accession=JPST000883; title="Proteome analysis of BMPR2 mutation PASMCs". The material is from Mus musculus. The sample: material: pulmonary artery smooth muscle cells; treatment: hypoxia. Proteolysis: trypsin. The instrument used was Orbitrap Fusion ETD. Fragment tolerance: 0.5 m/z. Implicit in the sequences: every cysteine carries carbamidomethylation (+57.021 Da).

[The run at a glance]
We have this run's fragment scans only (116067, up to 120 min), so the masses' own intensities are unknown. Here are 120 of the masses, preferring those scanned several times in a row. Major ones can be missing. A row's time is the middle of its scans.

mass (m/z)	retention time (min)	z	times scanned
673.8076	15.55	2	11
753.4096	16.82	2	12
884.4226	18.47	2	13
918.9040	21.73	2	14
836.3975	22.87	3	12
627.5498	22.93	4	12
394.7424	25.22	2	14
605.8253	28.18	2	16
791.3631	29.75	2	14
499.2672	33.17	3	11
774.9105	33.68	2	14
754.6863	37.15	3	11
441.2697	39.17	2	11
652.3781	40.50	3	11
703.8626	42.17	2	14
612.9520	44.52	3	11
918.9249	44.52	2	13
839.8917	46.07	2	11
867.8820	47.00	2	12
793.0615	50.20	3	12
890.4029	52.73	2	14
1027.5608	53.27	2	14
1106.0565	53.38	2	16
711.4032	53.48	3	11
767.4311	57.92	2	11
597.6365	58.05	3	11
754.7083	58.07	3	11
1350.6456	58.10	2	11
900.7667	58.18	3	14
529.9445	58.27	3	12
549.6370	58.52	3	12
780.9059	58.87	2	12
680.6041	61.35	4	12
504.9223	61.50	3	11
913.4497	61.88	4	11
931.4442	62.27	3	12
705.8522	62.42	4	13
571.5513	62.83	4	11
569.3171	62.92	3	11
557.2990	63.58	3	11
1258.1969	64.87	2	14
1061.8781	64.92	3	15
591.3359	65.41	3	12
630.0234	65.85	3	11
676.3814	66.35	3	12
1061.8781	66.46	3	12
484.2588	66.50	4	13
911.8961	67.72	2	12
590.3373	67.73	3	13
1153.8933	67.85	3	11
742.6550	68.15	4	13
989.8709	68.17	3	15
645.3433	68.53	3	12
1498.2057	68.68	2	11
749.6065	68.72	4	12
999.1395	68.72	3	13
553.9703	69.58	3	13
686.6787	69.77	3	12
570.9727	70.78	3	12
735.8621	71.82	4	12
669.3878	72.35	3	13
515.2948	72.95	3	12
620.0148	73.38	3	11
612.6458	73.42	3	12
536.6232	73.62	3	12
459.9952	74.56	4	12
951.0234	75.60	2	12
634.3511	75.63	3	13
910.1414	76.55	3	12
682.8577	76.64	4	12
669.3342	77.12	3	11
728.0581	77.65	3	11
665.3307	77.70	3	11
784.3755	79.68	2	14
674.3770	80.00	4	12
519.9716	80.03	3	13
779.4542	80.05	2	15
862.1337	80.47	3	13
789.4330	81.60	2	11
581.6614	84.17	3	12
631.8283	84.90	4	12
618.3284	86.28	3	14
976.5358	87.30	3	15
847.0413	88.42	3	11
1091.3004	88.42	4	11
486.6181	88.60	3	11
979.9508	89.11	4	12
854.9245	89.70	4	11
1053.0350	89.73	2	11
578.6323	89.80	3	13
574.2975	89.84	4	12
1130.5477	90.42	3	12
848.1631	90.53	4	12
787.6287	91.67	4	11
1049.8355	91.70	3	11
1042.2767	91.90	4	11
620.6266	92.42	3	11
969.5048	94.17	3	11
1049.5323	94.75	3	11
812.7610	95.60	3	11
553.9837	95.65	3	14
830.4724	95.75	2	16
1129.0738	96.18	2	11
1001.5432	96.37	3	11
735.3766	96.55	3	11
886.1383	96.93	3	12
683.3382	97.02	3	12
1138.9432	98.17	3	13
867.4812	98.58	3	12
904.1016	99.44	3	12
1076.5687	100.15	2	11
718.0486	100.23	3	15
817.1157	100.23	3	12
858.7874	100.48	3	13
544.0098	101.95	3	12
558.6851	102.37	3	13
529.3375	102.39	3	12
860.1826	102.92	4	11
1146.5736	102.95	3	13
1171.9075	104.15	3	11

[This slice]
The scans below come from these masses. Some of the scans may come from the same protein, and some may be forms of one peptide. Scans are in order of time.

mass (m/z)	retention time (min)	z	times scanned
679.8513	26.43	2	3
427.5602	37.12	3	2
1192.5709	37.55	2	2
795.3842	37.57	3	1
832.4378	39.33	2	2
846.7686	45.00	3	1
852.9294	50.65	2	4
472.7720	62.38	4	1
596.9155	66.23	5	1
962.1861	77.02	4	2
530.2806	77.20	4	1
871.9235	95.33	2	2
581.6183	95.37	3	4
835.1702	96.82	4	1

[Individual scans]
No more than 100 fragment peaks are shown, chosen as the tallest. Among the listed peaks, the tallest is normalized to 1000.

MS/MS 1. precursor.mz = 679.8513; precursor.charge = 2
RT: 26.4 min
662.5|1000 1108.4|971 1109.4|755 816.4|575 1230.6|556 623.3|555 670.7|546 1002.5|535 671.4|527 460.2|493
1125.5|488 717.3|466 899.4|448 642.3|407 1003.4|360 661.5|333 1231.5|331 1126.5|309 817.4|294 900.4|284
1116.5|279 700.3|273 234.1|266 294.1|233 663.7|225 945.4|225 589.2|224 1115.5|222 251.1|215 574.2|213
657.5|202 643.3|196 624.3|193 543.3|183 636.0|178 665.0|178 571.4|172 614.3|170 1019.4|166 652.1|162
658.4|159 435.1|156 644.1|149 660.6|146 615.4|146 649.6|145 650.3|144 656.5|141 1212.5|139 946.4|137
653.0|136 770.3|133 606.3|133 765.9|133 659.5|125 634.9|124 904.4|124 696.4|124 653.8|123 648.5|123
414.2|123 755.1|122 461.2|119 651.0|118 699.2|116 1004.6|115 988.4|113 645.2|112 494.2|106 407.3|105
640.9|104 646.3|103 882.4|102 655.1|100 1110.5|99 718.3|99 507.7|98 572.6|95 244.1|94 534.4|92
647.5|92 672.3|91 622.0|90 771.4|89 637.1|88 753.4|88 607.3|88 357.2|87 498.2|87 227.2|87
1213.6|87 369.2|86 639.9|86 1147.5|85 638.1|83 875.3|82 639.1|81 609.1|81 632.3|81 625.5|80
Marked peaks: y(7) (816.4) | y(10) (1230.6) | prec-H2O++ (670.7) | y(8) (1002.5) | y(4) (460.2) | b(9) (1125.5) | y(6) (717.3) | b(7) (899.4) | b(5) (642.3) | y(8) 13C (1003.4) | y(10) 13C (1231.5) | b(9) 13C (1126.5) | y(7) 13C (817.4) | b(7) 13C (900.4) | y(6)-NH3 (700.3) | y(2) (234.1) | y(5) (589.2) | y(9) (1115.5) | b(5) 13C (643.3) | b(4) (543.3) | b(10) (1212.5) | b(6) (770.3) | y(4) 13C (461.2) | b(7)-NH3 (882.4) | y(6) 13C (718.3) | b(2) (244.1) | b(6)-NH3 (753.4) | b(3) (357.2) | b(2)-NH3 (227.2)
Shortlist:
#1 KDIWVQEPESK - firm
From: Amine oxidase [flavin-containing] A (Maoa, Q64133)

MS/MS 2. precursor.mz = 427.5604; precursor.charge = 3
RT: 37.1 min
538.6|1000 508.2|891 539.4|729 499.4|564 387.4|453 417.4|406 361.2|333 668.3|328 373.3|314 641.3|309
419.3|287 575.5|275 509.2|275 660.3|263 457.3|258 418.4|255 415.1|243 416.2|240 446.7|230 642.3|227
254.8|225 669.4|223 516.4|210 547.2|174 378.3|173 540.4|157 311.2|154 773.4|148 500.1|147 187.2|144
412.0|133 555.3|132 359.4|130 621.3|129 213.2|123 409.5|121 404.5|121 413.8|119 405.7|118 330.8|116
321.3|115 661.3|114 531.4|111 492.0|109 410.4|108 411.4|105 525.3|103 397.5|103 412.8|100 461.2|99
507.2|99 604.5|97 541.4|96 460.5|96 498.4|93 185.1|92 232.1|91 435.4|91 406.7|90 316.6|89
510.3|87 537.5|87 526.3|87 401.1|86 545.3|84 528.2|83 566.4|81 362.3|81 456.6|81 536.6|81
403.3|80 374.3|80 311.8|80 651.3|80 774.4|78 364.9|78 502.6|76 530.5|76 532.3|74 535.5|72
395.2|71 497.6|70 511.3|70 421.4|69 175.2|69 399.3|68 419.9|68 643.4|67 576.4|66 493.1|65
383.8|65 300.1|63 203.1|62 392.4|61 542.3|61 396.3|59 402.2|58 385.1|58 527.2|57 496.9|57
Marked peaks: y(4) (508.2) | b(7)++ (387.4) | y(3) (361.2) | y(10)++ (575.5) | y(4) 13C (509.2) | b(6) (660.3) | b(5) (547.2) | y(5)++ (311.2) | b(7) (773.4) | y(5) (621.3) | b(6)++ (330.8) | b(6) 13C (661.3) | b(9)++ (525.3) | y(2) (232.1) | y(3) 13C (362.3) | b(7) 13C (774.4) | b(2) (203.1)
Shortlist:
#1 MAKESLLFEGR - firm
From: Hexokinase-1 (Hk1, P17710)

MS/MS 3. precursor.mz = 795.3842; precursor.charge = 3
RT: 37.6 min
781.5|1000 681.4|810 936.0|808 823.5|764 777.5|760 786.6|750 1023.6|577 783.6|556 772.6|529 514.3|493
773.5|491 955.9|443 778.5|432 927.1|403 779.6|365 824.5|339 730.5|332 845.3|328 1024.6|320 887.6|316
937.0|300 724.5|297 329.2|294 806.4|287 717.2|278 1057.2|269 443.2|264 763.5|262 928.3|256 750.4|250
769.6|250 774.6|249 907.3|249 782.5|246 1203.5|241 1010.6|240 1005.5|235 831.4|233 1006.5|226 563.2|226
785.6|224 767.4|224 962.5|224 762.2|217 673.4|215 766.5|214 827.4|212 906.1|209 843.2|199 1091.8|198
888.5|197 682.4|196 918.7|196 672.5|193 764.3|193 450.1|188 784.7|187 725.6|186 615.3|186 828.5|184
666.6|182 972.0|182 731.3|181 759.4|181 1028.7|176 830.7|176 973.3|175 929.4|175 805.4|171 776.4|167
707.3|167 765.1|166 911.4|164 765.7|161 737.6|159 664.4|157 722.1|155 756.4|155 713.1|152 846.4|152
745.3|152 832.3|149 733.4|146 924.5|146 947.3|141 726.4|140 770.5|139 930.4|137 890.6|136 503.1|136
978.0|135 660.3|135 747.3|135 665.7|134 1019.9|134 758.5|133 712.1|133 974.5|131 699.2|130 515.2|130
Marked peaks: y(15)++ (781.5) | y(13)++ (681.4) | y(18)++ or b(18)++ (936.0) | b(8) (823.5) | b(10) (1023.6) | y(5) or b(5) (514.3) | b(18)-H2O++ or y(18)-H2O++ (927.1) | b(8) 13C (824.5) | y(8) (845.3) | b(10) 13C (1024.6) | y(17)++ (887.6) | b(7) (724.5) | y(3) (329.2) | b(8)-NH3 (806.4) | y(20)++ or b(21)++ (1057.2) | y(4) (443.2) | y(11) (1203.5) | y(6) (615.3) | b(20)++ (1028.7) | y(9) (973.3) | y(8) 13C (846.4) | b(9) (924.5) | y(9) 13C (974.5)
Shortlist:
#1 ALSNQPIVTVSADDQDDTANGPR - firm
From: Cadherin-11 (Cdh11, P55288)

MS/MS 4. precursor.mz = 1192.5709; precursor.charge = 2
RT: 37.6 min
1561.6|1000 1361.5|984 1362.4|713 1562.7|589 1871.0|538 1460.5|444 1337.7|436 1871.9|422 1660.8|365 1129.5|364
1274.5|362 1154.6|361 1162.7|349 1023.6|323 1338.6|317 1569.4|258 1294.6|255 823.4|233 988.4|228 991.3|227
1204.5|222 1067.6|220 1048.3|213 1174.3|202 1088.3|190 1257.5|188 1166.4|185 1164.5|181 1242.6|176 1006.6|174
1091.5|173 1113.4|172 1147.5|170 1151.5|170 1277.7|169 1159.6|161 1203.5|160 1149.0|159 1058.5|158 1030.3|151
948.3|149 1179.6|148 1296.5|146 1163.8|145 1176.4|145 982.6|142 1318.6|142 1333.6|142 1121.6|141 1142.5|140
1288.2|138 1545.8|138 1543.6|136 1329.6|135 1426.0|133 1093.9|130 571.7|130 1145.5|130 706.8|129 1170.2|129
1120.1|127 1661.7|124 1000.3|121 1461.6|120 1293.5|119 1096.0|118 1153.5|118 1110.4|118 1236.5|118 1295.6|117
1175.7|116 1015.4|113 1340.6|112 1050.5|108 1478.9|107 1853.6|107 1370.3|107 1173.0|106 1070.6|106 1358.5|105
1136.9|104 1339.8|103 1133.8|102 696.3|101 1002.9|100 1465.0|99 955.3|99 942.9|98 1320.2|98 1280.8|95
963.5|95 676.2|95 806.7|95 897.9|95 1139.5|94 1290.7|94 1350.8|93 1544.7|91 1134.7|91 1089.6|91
The same neutral mass as scan 3, at another charge and at about the same time. Recurring here: that scan's b(8), b(10) and y(11).
Marked peaks: y(15) (1561.6) | y(13) (1361.5) | y(13) 13C (1362.4) | y(15) 13C (1562.7) | y(18) (1871.0) | y(14) (1460.5) | y(18) 13C (1871.9) | y(16) (1660.8) | y(12) (1274.5) | b(10) (1023.6) | b(8) (823.4) | y(10) (1088.3) | y(12)-NH3 (1257.5) | b(10)-NH3 (1006.6) | y(11) (1203.5) | b(13) (1296.5) | y(15)-H2O (1543.6) | y(16) 13C (1661.7) | y(14) 13C (1461.6) | b(11) (1110.4) | a(7) (696.3) | y(15)-H2O 13C (1544.7)
Shortlist:
#1 ALSNQPIVTVSADDQDDTANGPR - good
From: Cadherin-11 (Cdh11, P55288)

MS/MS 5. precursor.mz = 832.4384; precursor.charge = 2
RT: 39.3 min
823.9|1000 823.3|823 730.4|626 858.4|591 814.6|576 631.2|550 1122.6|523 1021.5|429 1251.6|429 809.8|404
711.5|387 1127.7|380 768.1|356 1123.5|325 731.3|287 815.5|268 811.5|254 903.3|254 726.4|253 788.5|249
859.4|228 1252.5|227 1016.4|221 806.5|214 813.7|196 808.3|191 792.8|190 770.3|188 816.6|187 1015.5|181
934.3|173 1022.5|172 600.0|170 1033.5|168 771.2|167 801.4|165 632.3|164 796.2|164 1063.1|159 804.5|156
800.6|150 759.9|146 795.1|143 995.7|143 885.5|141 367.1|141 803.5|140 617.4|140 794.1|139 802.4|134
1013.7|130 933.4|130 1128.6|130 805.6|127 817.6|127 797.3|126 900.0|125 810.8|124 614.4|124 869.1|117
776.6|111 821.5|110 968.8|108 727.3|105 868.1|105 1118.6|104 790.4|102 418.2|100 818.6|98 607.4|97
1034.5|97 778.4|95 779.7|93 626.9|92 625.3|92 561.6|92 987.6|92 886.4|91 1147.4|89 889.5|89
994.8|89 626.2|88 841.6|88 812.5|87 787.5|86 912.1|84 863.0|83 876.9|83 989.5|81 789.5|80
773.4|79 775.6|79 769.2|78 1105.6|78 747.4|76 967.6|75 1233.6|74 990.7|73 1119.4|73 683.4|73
Marked peaks: prec-H2O++ (823.3) | y(6) (730.4) | y(7) (858.4) | y(5) (631.2) | y(9) (1122.6) | y(8) (1021.5) | y(10) (1251.6) | y(12)++ (711.5) | y(13)++ (768.1) | y(9) 13C (1123.5) | y(6) 13C (731.3) | y(7) 13C (859.4) | y(10) 13C (1252.5) | b(9)-H2O (1015.5) | y(8) 13C (1022.5) | b(9) (1033.5) | y(5) 13C (632.3) | y(3) (418.2) | b(9) 13C (1034.5) | b(6)-H2O (625.3) | y(9)-NH3 (1105.6) | y(10)-H2O (1233.6)
Shortlist:
#1 ELGIETYKVNVNER - firm
From: Amine oxidase [flavin-containing] A (Maoa, Q64133)

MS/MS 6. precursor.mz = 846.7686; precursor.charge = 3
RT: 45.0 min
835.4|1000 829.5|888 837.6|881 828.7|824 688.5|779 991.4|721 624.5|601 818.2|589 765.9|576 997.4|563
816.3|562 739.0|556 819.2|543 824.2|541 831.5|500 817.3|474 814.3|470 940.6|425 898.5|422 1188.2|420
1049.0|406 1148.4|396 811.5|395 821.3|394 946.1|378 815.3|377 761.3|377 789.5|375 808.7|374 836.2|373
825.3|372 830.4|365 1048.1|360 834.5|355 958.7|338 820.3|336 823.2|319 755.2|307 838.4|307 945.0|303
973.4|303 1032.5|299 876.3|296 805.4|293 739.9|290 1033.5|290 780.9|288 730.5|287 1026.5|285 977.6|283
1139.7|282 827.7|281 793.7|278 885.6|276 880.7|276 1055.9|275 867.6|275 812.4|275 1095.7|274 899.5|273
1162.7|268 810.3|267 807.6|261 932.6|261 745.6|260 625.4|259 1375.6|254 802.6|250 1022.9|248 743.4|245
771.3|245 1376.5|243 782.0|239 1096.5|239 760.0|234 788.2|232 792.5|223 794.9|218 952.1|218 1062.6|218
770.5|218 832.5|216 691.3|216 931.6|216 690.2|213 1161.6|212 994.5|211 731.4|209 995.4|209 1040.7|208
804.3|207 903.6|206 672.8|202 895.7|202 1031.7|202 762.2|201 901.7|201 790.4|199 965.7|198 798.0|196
Marked peaks: y(17)++ (997.4) | y(16)++ (940.6) | y(8) (898.5) | y(20)++ (1148.4) | b(14)++ (821.3) | y(7) (761.3) | y(13)++ (755.2) | y(9) (1026.5) | y(10) (1139.7) | y(8) 13C (899.5) | y(7)-H2O (743.4) | b(18)++ (1040.7) | y(7) 13C (762.2)
Shortlist:
#1 QDSSKLQENLQQLQHSTNQLAK - firm
From: Syntaxin-12 (Stx12, Q9ER00)

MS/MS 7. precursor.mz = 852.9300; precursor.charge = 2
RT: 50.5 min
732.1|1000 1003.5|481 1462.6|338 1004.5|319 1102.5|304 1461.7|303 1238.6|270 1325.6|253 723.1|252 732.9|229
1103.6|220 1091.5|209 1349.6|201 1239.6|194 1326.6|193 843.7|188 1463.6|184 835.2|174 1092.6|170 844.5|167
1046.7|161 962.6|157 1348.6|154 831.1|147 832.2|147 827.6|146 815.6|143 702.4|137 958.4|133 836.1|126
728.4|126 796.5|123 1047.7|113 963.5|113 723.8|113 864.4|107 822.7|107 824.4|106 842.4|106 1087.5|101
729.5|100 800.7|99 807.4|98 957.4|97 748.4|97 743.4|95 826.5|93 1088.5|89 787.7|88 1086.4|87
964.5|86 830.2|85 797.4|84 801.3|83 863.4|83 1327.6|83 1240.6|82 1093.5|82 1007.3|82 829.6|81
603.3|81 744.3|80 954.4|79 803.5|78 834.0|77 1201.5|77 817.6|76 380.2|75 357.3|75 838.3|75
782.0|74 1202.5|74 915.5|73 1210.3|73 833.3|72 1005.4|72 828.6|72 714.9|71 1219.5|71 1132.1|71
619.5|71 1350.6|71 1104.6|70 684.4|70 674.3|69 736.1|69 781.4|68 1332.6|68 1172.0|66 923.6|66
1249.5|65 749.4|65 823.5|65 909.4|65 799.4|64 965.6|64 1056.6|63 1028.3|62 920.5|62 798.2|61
Marked peaks: no ion series assigned
Shortlist: none found

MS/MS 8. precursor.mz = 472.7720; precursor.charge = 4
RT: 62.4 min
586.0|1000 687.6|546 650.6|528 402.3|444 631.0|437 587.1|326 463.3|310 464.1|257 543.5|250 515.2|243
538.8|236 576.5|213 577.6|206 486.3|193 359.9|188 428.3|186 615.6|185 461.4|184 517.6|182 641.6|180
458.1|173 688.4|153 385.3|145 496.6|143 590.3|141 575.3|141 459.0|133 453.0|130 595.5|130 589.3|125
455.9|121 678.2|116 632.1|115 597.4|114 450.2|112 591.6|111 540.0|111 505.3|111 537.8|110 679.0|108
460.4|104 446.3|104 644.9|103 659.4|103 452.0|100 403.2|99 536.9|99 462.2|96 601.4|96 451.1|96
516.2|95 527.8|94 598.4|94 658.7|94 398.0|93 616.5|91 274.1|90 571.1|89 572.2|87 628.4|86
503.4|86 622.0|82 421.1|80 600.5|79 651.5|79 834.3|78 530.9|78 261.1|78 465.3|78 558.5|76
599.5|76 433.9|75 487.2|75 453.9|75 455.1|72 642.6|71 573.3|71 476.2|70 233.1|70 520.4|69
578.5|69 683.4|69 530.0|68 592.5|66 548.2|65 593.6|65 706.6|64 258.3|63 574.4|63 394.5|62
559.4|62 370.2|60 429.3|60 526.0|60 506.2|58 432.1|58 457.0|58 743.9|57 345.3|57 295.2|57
Marked peaks: y(10)++ (586.0) | b(12)++ (687.6) | y(11)++ (650.6) | y(3) (402.3) | b(11)++ (631.0) | y(4) (515.2) | b(9)++ (538.8) | b(10)++ (595.5) | b(5) (589.3) | y(3) 13C (403.2) | y(4) 13C (516.2) | y(2) (274.1) | y(5) (628.4) | b(2) (261.1) | b(4) (476.2) | b(13)++ (743.9)
Shortlist:
#1 FLSQIESDRLALLQVR - firm
From: Hexokinase-1 (Hk1, P17710) (or a close relative)

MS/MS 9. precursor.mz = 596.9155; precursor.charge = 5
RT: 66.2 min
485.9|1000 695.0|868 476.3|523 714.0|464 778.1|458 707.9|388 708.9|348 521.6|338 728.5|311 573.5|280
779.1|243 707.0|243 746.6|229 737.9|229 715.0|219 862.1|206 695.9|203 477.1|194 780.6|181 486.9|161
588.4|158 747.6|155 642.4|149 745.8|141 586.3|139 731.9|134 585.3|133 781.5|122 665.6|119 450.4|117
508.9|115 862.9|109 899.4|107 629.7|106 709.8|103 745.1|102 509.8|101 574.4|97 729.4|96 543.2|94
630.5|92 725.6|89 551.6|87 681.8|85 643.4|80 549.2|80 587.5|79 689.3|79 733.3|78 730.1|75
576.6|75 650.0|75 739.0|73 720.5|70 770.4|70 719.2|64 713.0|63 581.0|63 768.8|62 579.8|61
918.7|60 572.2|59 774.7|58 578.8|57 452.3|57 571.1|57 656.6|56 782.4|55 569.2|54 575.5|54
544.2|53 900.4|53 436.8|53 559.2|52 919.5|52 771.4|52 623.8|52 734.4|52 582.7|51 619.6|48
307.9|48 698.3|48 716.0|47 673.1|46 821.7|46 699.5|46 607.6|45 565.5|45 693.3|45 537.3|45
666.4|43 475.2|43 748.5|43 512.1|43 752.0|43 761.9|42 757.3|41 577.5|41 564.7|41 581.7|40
Against scan 1, this peptide measures about 1621.85 Da heavier. Shared peaks include scan 1's b(4), b(5), b(6) and b(7).
Marked peaks: b(12)+++ (485.9) | y(18)+++ (695.0) | y(12)+++ (476.3) | y(12)++ (714.0) | b(13)++ (778.1) | b(12)++ (728.5) | y(9)++ (573.5) | y(19)+++ (737.9) | b(15)++ (862.1) | y(20)+++ (780.6) | b(5) (642.4) | y(11)++ or y(5) (665.6) | b(7)++ (450.4) | y(8)++ (508.9) | b(7) (899.4) | b(4) (543.2) | b(5) 13C (643.4) | b(6) (770.4) | b(7) 13C (900.4)
Shortlist:
#1 KDIWVQEPESKDVPALEITHTFLER - firm
From: Amine oxidase [flavin-containing] A (Maoa, Q64133)

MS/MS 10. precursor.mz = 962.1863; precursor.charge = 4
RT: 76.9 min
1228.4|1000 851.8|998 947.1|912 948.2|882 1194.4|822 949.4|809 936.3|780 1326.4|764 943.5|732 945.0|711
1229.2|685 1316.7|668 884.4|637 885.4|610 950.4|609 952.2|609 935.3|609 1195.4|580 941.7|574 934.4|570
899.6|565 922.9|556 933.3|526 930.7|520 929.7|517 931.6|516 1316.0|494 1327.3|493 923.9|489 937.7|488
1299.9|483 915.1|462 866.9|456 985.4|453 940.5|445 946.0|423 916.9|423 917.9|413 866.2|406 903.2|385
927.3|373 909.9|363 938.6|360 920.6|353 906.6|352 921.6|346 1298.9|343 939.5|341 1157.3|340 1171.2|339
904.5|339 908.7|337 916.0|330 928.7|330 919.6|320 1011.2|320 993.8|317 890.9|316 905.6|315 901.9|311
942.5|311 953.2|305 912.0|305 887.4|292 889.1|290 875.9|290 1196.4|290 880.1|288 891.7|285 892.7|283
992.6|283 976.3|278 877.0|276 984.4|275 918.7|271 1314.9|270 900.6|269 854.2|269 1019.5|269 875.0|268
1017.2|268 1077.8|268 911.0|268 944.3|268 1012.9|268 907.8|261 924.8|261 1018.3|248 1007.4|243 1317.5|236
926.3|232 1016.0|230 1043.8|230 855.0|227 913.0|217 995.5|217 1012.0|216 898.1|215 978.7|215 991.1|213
Marked peaks: no ion series assigned
Shortlist: unidentified

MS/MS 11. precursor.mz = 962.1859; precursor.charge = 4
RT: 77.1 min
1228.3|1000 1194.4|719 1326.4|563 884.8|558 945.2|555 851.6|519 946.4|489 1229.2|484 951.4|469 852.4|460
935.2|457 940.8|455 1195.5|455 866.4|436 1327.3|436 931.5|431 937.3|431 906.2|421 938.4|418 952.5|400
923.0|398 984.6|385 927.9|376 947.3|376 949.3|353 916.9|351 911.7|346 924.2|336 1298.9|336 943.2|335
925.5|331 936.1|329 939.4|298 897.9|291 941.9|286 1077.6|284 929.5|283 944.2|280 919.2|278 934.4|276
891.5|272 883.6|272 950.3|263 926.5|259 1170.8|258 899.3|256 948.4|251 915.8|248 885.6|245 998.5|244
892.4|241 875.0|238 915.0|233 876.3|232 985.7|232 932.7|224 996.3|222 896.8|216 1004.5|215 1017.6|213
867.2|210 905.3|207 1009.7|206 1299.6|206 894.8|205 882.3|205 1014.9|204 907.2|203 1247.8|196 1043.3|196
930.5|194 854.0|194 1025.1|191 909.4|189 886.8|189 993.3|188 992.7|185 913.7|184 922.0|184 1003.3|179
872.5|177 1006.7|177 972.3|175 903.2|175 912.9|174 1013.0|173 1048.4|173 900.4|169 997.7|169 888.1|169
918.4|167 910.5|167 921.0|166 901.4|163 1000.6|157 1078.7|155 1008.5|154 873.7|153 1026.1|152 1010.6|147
Marked peaks: no ion series assigned
Shortlist: unknown

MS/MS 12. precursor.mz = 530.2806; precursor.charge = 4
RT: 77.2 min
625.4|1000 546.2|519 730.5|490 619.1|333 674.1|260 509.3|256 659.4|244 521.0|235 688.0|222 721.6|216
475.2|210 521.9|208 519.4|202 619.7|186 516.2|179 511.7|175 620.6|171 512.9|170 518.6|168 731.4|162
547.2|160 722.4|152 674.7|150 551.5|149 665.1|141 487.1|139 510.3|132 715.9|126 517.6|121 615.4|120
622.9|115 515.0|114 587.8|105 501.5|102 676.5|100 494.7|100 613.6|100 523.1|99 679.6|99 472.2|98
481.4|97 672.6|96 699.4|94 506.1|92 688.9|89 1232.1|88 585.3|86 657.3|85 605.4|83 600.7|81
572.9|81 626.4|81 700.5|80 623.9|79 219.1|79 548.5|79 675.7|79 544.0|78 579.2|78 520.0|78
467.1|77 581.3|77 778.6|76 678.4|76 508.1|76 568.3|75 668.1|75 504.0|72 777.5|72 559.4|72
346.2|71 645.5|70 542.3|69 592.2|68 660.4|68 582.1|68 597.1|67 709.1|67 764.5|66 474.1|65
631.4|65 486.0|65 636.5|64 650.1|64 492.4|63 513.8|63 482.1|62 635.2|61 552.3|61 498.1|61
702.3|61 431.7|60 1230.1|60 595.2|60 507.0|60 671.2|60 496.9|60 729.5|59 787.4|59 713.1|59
Marked peaks: y(5) (546.2) | b(13)++ (730.5) | b(12)++ (674.1) | y(9)++ (509.3) | y(6) (659.4) | b(13)-H2O++ (721.6) | y(4) (475.2) | y(5) 13C (547.2) | b(10)++ (551.5) | y(11)++ (622.9) | b(9)++ (494.7) | y(3) (346.2) | y(6) 13C (660.4) | y(13)++ (709.1) | b(4) (492.4) | b(6) (702.3)
Shortlist:
#1 EKFSPLTANLMNLLAENGR - firm
From: ATP synthase peripheral stalk subunit OSCP, mitochondrial (Atp5po, Q9DB20)

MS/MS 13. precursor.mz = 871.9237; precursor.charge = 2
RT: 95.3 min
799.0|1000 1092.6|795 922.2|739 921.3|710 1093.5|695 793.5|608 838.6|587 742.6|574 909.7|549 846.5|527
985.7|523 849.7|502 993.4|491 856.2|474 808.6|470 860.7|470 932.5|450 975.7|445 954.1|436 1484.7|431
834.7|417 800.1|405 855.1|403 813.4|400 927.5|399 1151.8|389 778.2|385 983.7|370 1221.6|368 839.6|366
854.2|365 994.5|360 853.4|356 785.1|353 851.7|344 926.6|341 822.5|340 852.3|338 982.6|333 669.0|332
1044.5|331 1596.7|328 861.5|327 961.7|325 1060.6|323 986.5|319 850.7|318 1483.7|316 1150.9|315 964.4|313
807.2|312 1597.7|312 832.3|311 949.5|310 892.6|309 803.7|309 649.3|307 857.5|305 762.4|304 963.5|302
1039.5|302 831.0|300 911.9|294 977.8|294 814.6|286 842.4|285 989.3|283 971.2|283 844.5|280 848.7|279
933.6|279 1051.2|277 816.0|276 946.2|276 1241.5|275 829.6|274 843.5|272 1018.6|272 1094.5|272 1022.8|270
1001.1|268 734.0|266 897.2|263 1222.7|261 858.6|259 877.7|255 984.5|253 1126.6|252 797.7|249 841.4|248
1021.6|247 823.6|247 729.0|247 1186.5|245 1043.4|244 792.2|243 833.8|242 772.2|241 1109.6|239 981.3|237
Marked peaks: b(9) (1092.6) | b(9) 13C (1093.5) | b(8) (993.4) | b(10) (1221.6) | b(8) 13C (994.5) | b(13) (1596.7) | b(12) (1483.7) | b(13) 13C (1597.7) | b(10) 13C (1222.7)
Shortlist:
#1 FADEFNRLVEDFLQ - good
From: Serine hydrolase BPHL (Bphl, Q8R164)

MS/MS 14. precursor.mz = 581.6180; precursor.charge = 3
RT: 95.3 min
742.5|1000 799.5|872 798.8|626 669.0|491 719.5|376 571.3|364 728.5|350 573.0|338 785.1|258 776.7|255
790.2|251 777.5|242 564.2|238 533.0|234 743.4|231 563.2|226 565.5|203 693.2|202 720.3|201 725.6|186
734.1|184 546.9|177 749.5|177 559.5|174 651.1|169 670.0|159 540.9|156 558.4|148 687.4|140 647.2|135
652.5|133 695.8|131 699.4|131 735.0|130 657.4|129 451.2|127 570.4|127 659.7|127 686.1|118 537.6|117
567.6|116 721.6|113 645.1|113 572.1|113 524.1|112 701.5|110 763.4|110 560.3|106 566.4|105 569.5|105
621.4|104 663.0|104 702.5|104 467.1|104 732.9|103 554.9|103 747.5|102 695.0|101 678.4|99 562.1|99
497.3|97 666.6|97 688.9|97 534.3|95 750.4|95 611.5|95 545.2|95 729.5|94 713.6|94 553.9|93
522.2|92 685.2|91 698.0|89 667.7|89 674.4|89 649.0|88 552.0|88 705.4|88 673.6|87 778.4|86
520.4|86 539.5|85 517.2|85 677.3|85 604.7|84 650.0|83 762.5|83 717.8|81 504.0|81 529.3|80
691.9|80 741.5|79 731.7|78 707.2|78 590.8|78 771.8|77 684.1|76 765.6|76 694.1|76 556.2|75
Marked peaks: b(12)++ (742.5) | b(13)++ or y(13)++ (798.8) | b(11)++ (669.0) | y(4) (522.2) | b(6)-NH3 (707.2)
Shortlist:
#1 FADEFNRLVEDFLQ - good
From: Serine hydrolase BPHL (Bphl, Q8R164)

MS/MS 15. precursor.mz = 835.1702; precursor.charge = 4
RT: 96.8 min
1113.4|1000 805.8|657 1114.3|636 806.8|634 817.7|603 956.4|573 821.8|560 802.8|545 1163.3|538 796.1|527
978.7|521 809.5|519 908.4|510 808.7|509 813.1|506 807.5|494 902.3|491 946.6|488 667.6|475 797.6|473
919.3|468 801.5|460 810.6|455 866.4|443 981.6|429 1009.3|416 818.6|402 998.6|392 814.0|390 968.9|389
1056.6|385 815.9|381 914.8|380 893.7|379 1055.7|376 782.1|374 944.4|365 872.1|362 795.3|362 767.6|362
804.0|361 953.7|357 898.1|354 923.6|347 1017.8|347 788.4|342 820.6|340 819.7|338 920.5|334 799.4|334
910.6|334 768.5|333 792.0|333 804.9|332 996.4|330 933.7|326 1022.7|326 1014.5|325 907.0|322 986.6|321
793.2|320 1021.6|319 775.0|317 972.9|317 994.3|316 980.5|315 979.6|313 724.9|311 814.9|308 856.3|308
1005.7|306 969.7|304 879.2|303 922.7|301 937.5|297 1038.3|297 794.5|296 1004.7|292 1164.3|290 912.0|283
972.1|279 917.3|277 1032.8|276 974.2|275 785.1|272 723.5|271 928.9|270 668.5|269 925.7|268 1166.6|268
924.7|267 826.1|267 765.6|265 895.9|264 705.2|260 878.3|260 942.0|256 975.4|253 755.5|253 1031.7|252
Marked peaks: b(19)++ (946.6) | y(17)++ (1055.7) | b(11) (1014.5) | b(19)-H2O++ (937.5)
Shortlist:
#1 EGALDLSGLSAVDTSQLFSIPKDFWEQEVR - good
From: Phosphoenolpyruvate carboxykinase [GTP], mitochondrial (Pck2, Q8BH04)

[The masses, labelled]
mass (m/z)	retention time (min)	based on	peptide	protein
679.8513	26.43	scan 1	KDIWVQEPESK	Maoa
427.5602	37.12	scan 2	MAKESLLFEGR	Hk1
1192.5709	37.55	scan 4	ALSNQPIVTVSADDQDDTANGPR	Cdh11
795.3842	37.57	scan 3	ALSNQPIVTVSADDQDDTANGPR	Cdh11
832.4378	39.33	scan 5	ELGIETYKVNVNER	Maoa
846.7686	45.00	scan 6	QDSSKLQENLQQLQHSTNQLAK	Stx12
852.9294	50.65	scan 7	unknown	-
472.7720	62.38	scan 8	FLSQIESDRLALLQVR	Hk1 (or a close relative)
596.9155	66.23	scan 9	KDIWVQEPESKDVPALEITHTFLER	Maoa
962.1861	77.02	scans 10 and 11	unknown	-
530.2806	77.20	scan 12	EKFSPLTANLMNLLAENGR	Atp5po
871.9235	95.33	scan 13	FADEFNRLVEDFLQ	Bphl
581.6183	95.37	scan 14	FADEFNRLVEDFLQ	Bphl
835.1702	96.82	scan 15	EGALDLSGLSAVDTSQLFSIPKDFWEQEVR	Pck2

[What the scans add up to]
- Scans 1, 5 and 9: 3 peptides of Amine oxidase [flavin-containing] A (Maoa, Q64133). These scans cover residues 83-96 and 469-493 of its 526 residues.
- Scans 2 and 8: 2 peptides of Hexokinase-1 (Hk1, P17710). These scans cover residues 369-379 and 842-857 of its 974 residues. 1 of the peptides could also come from a close relative.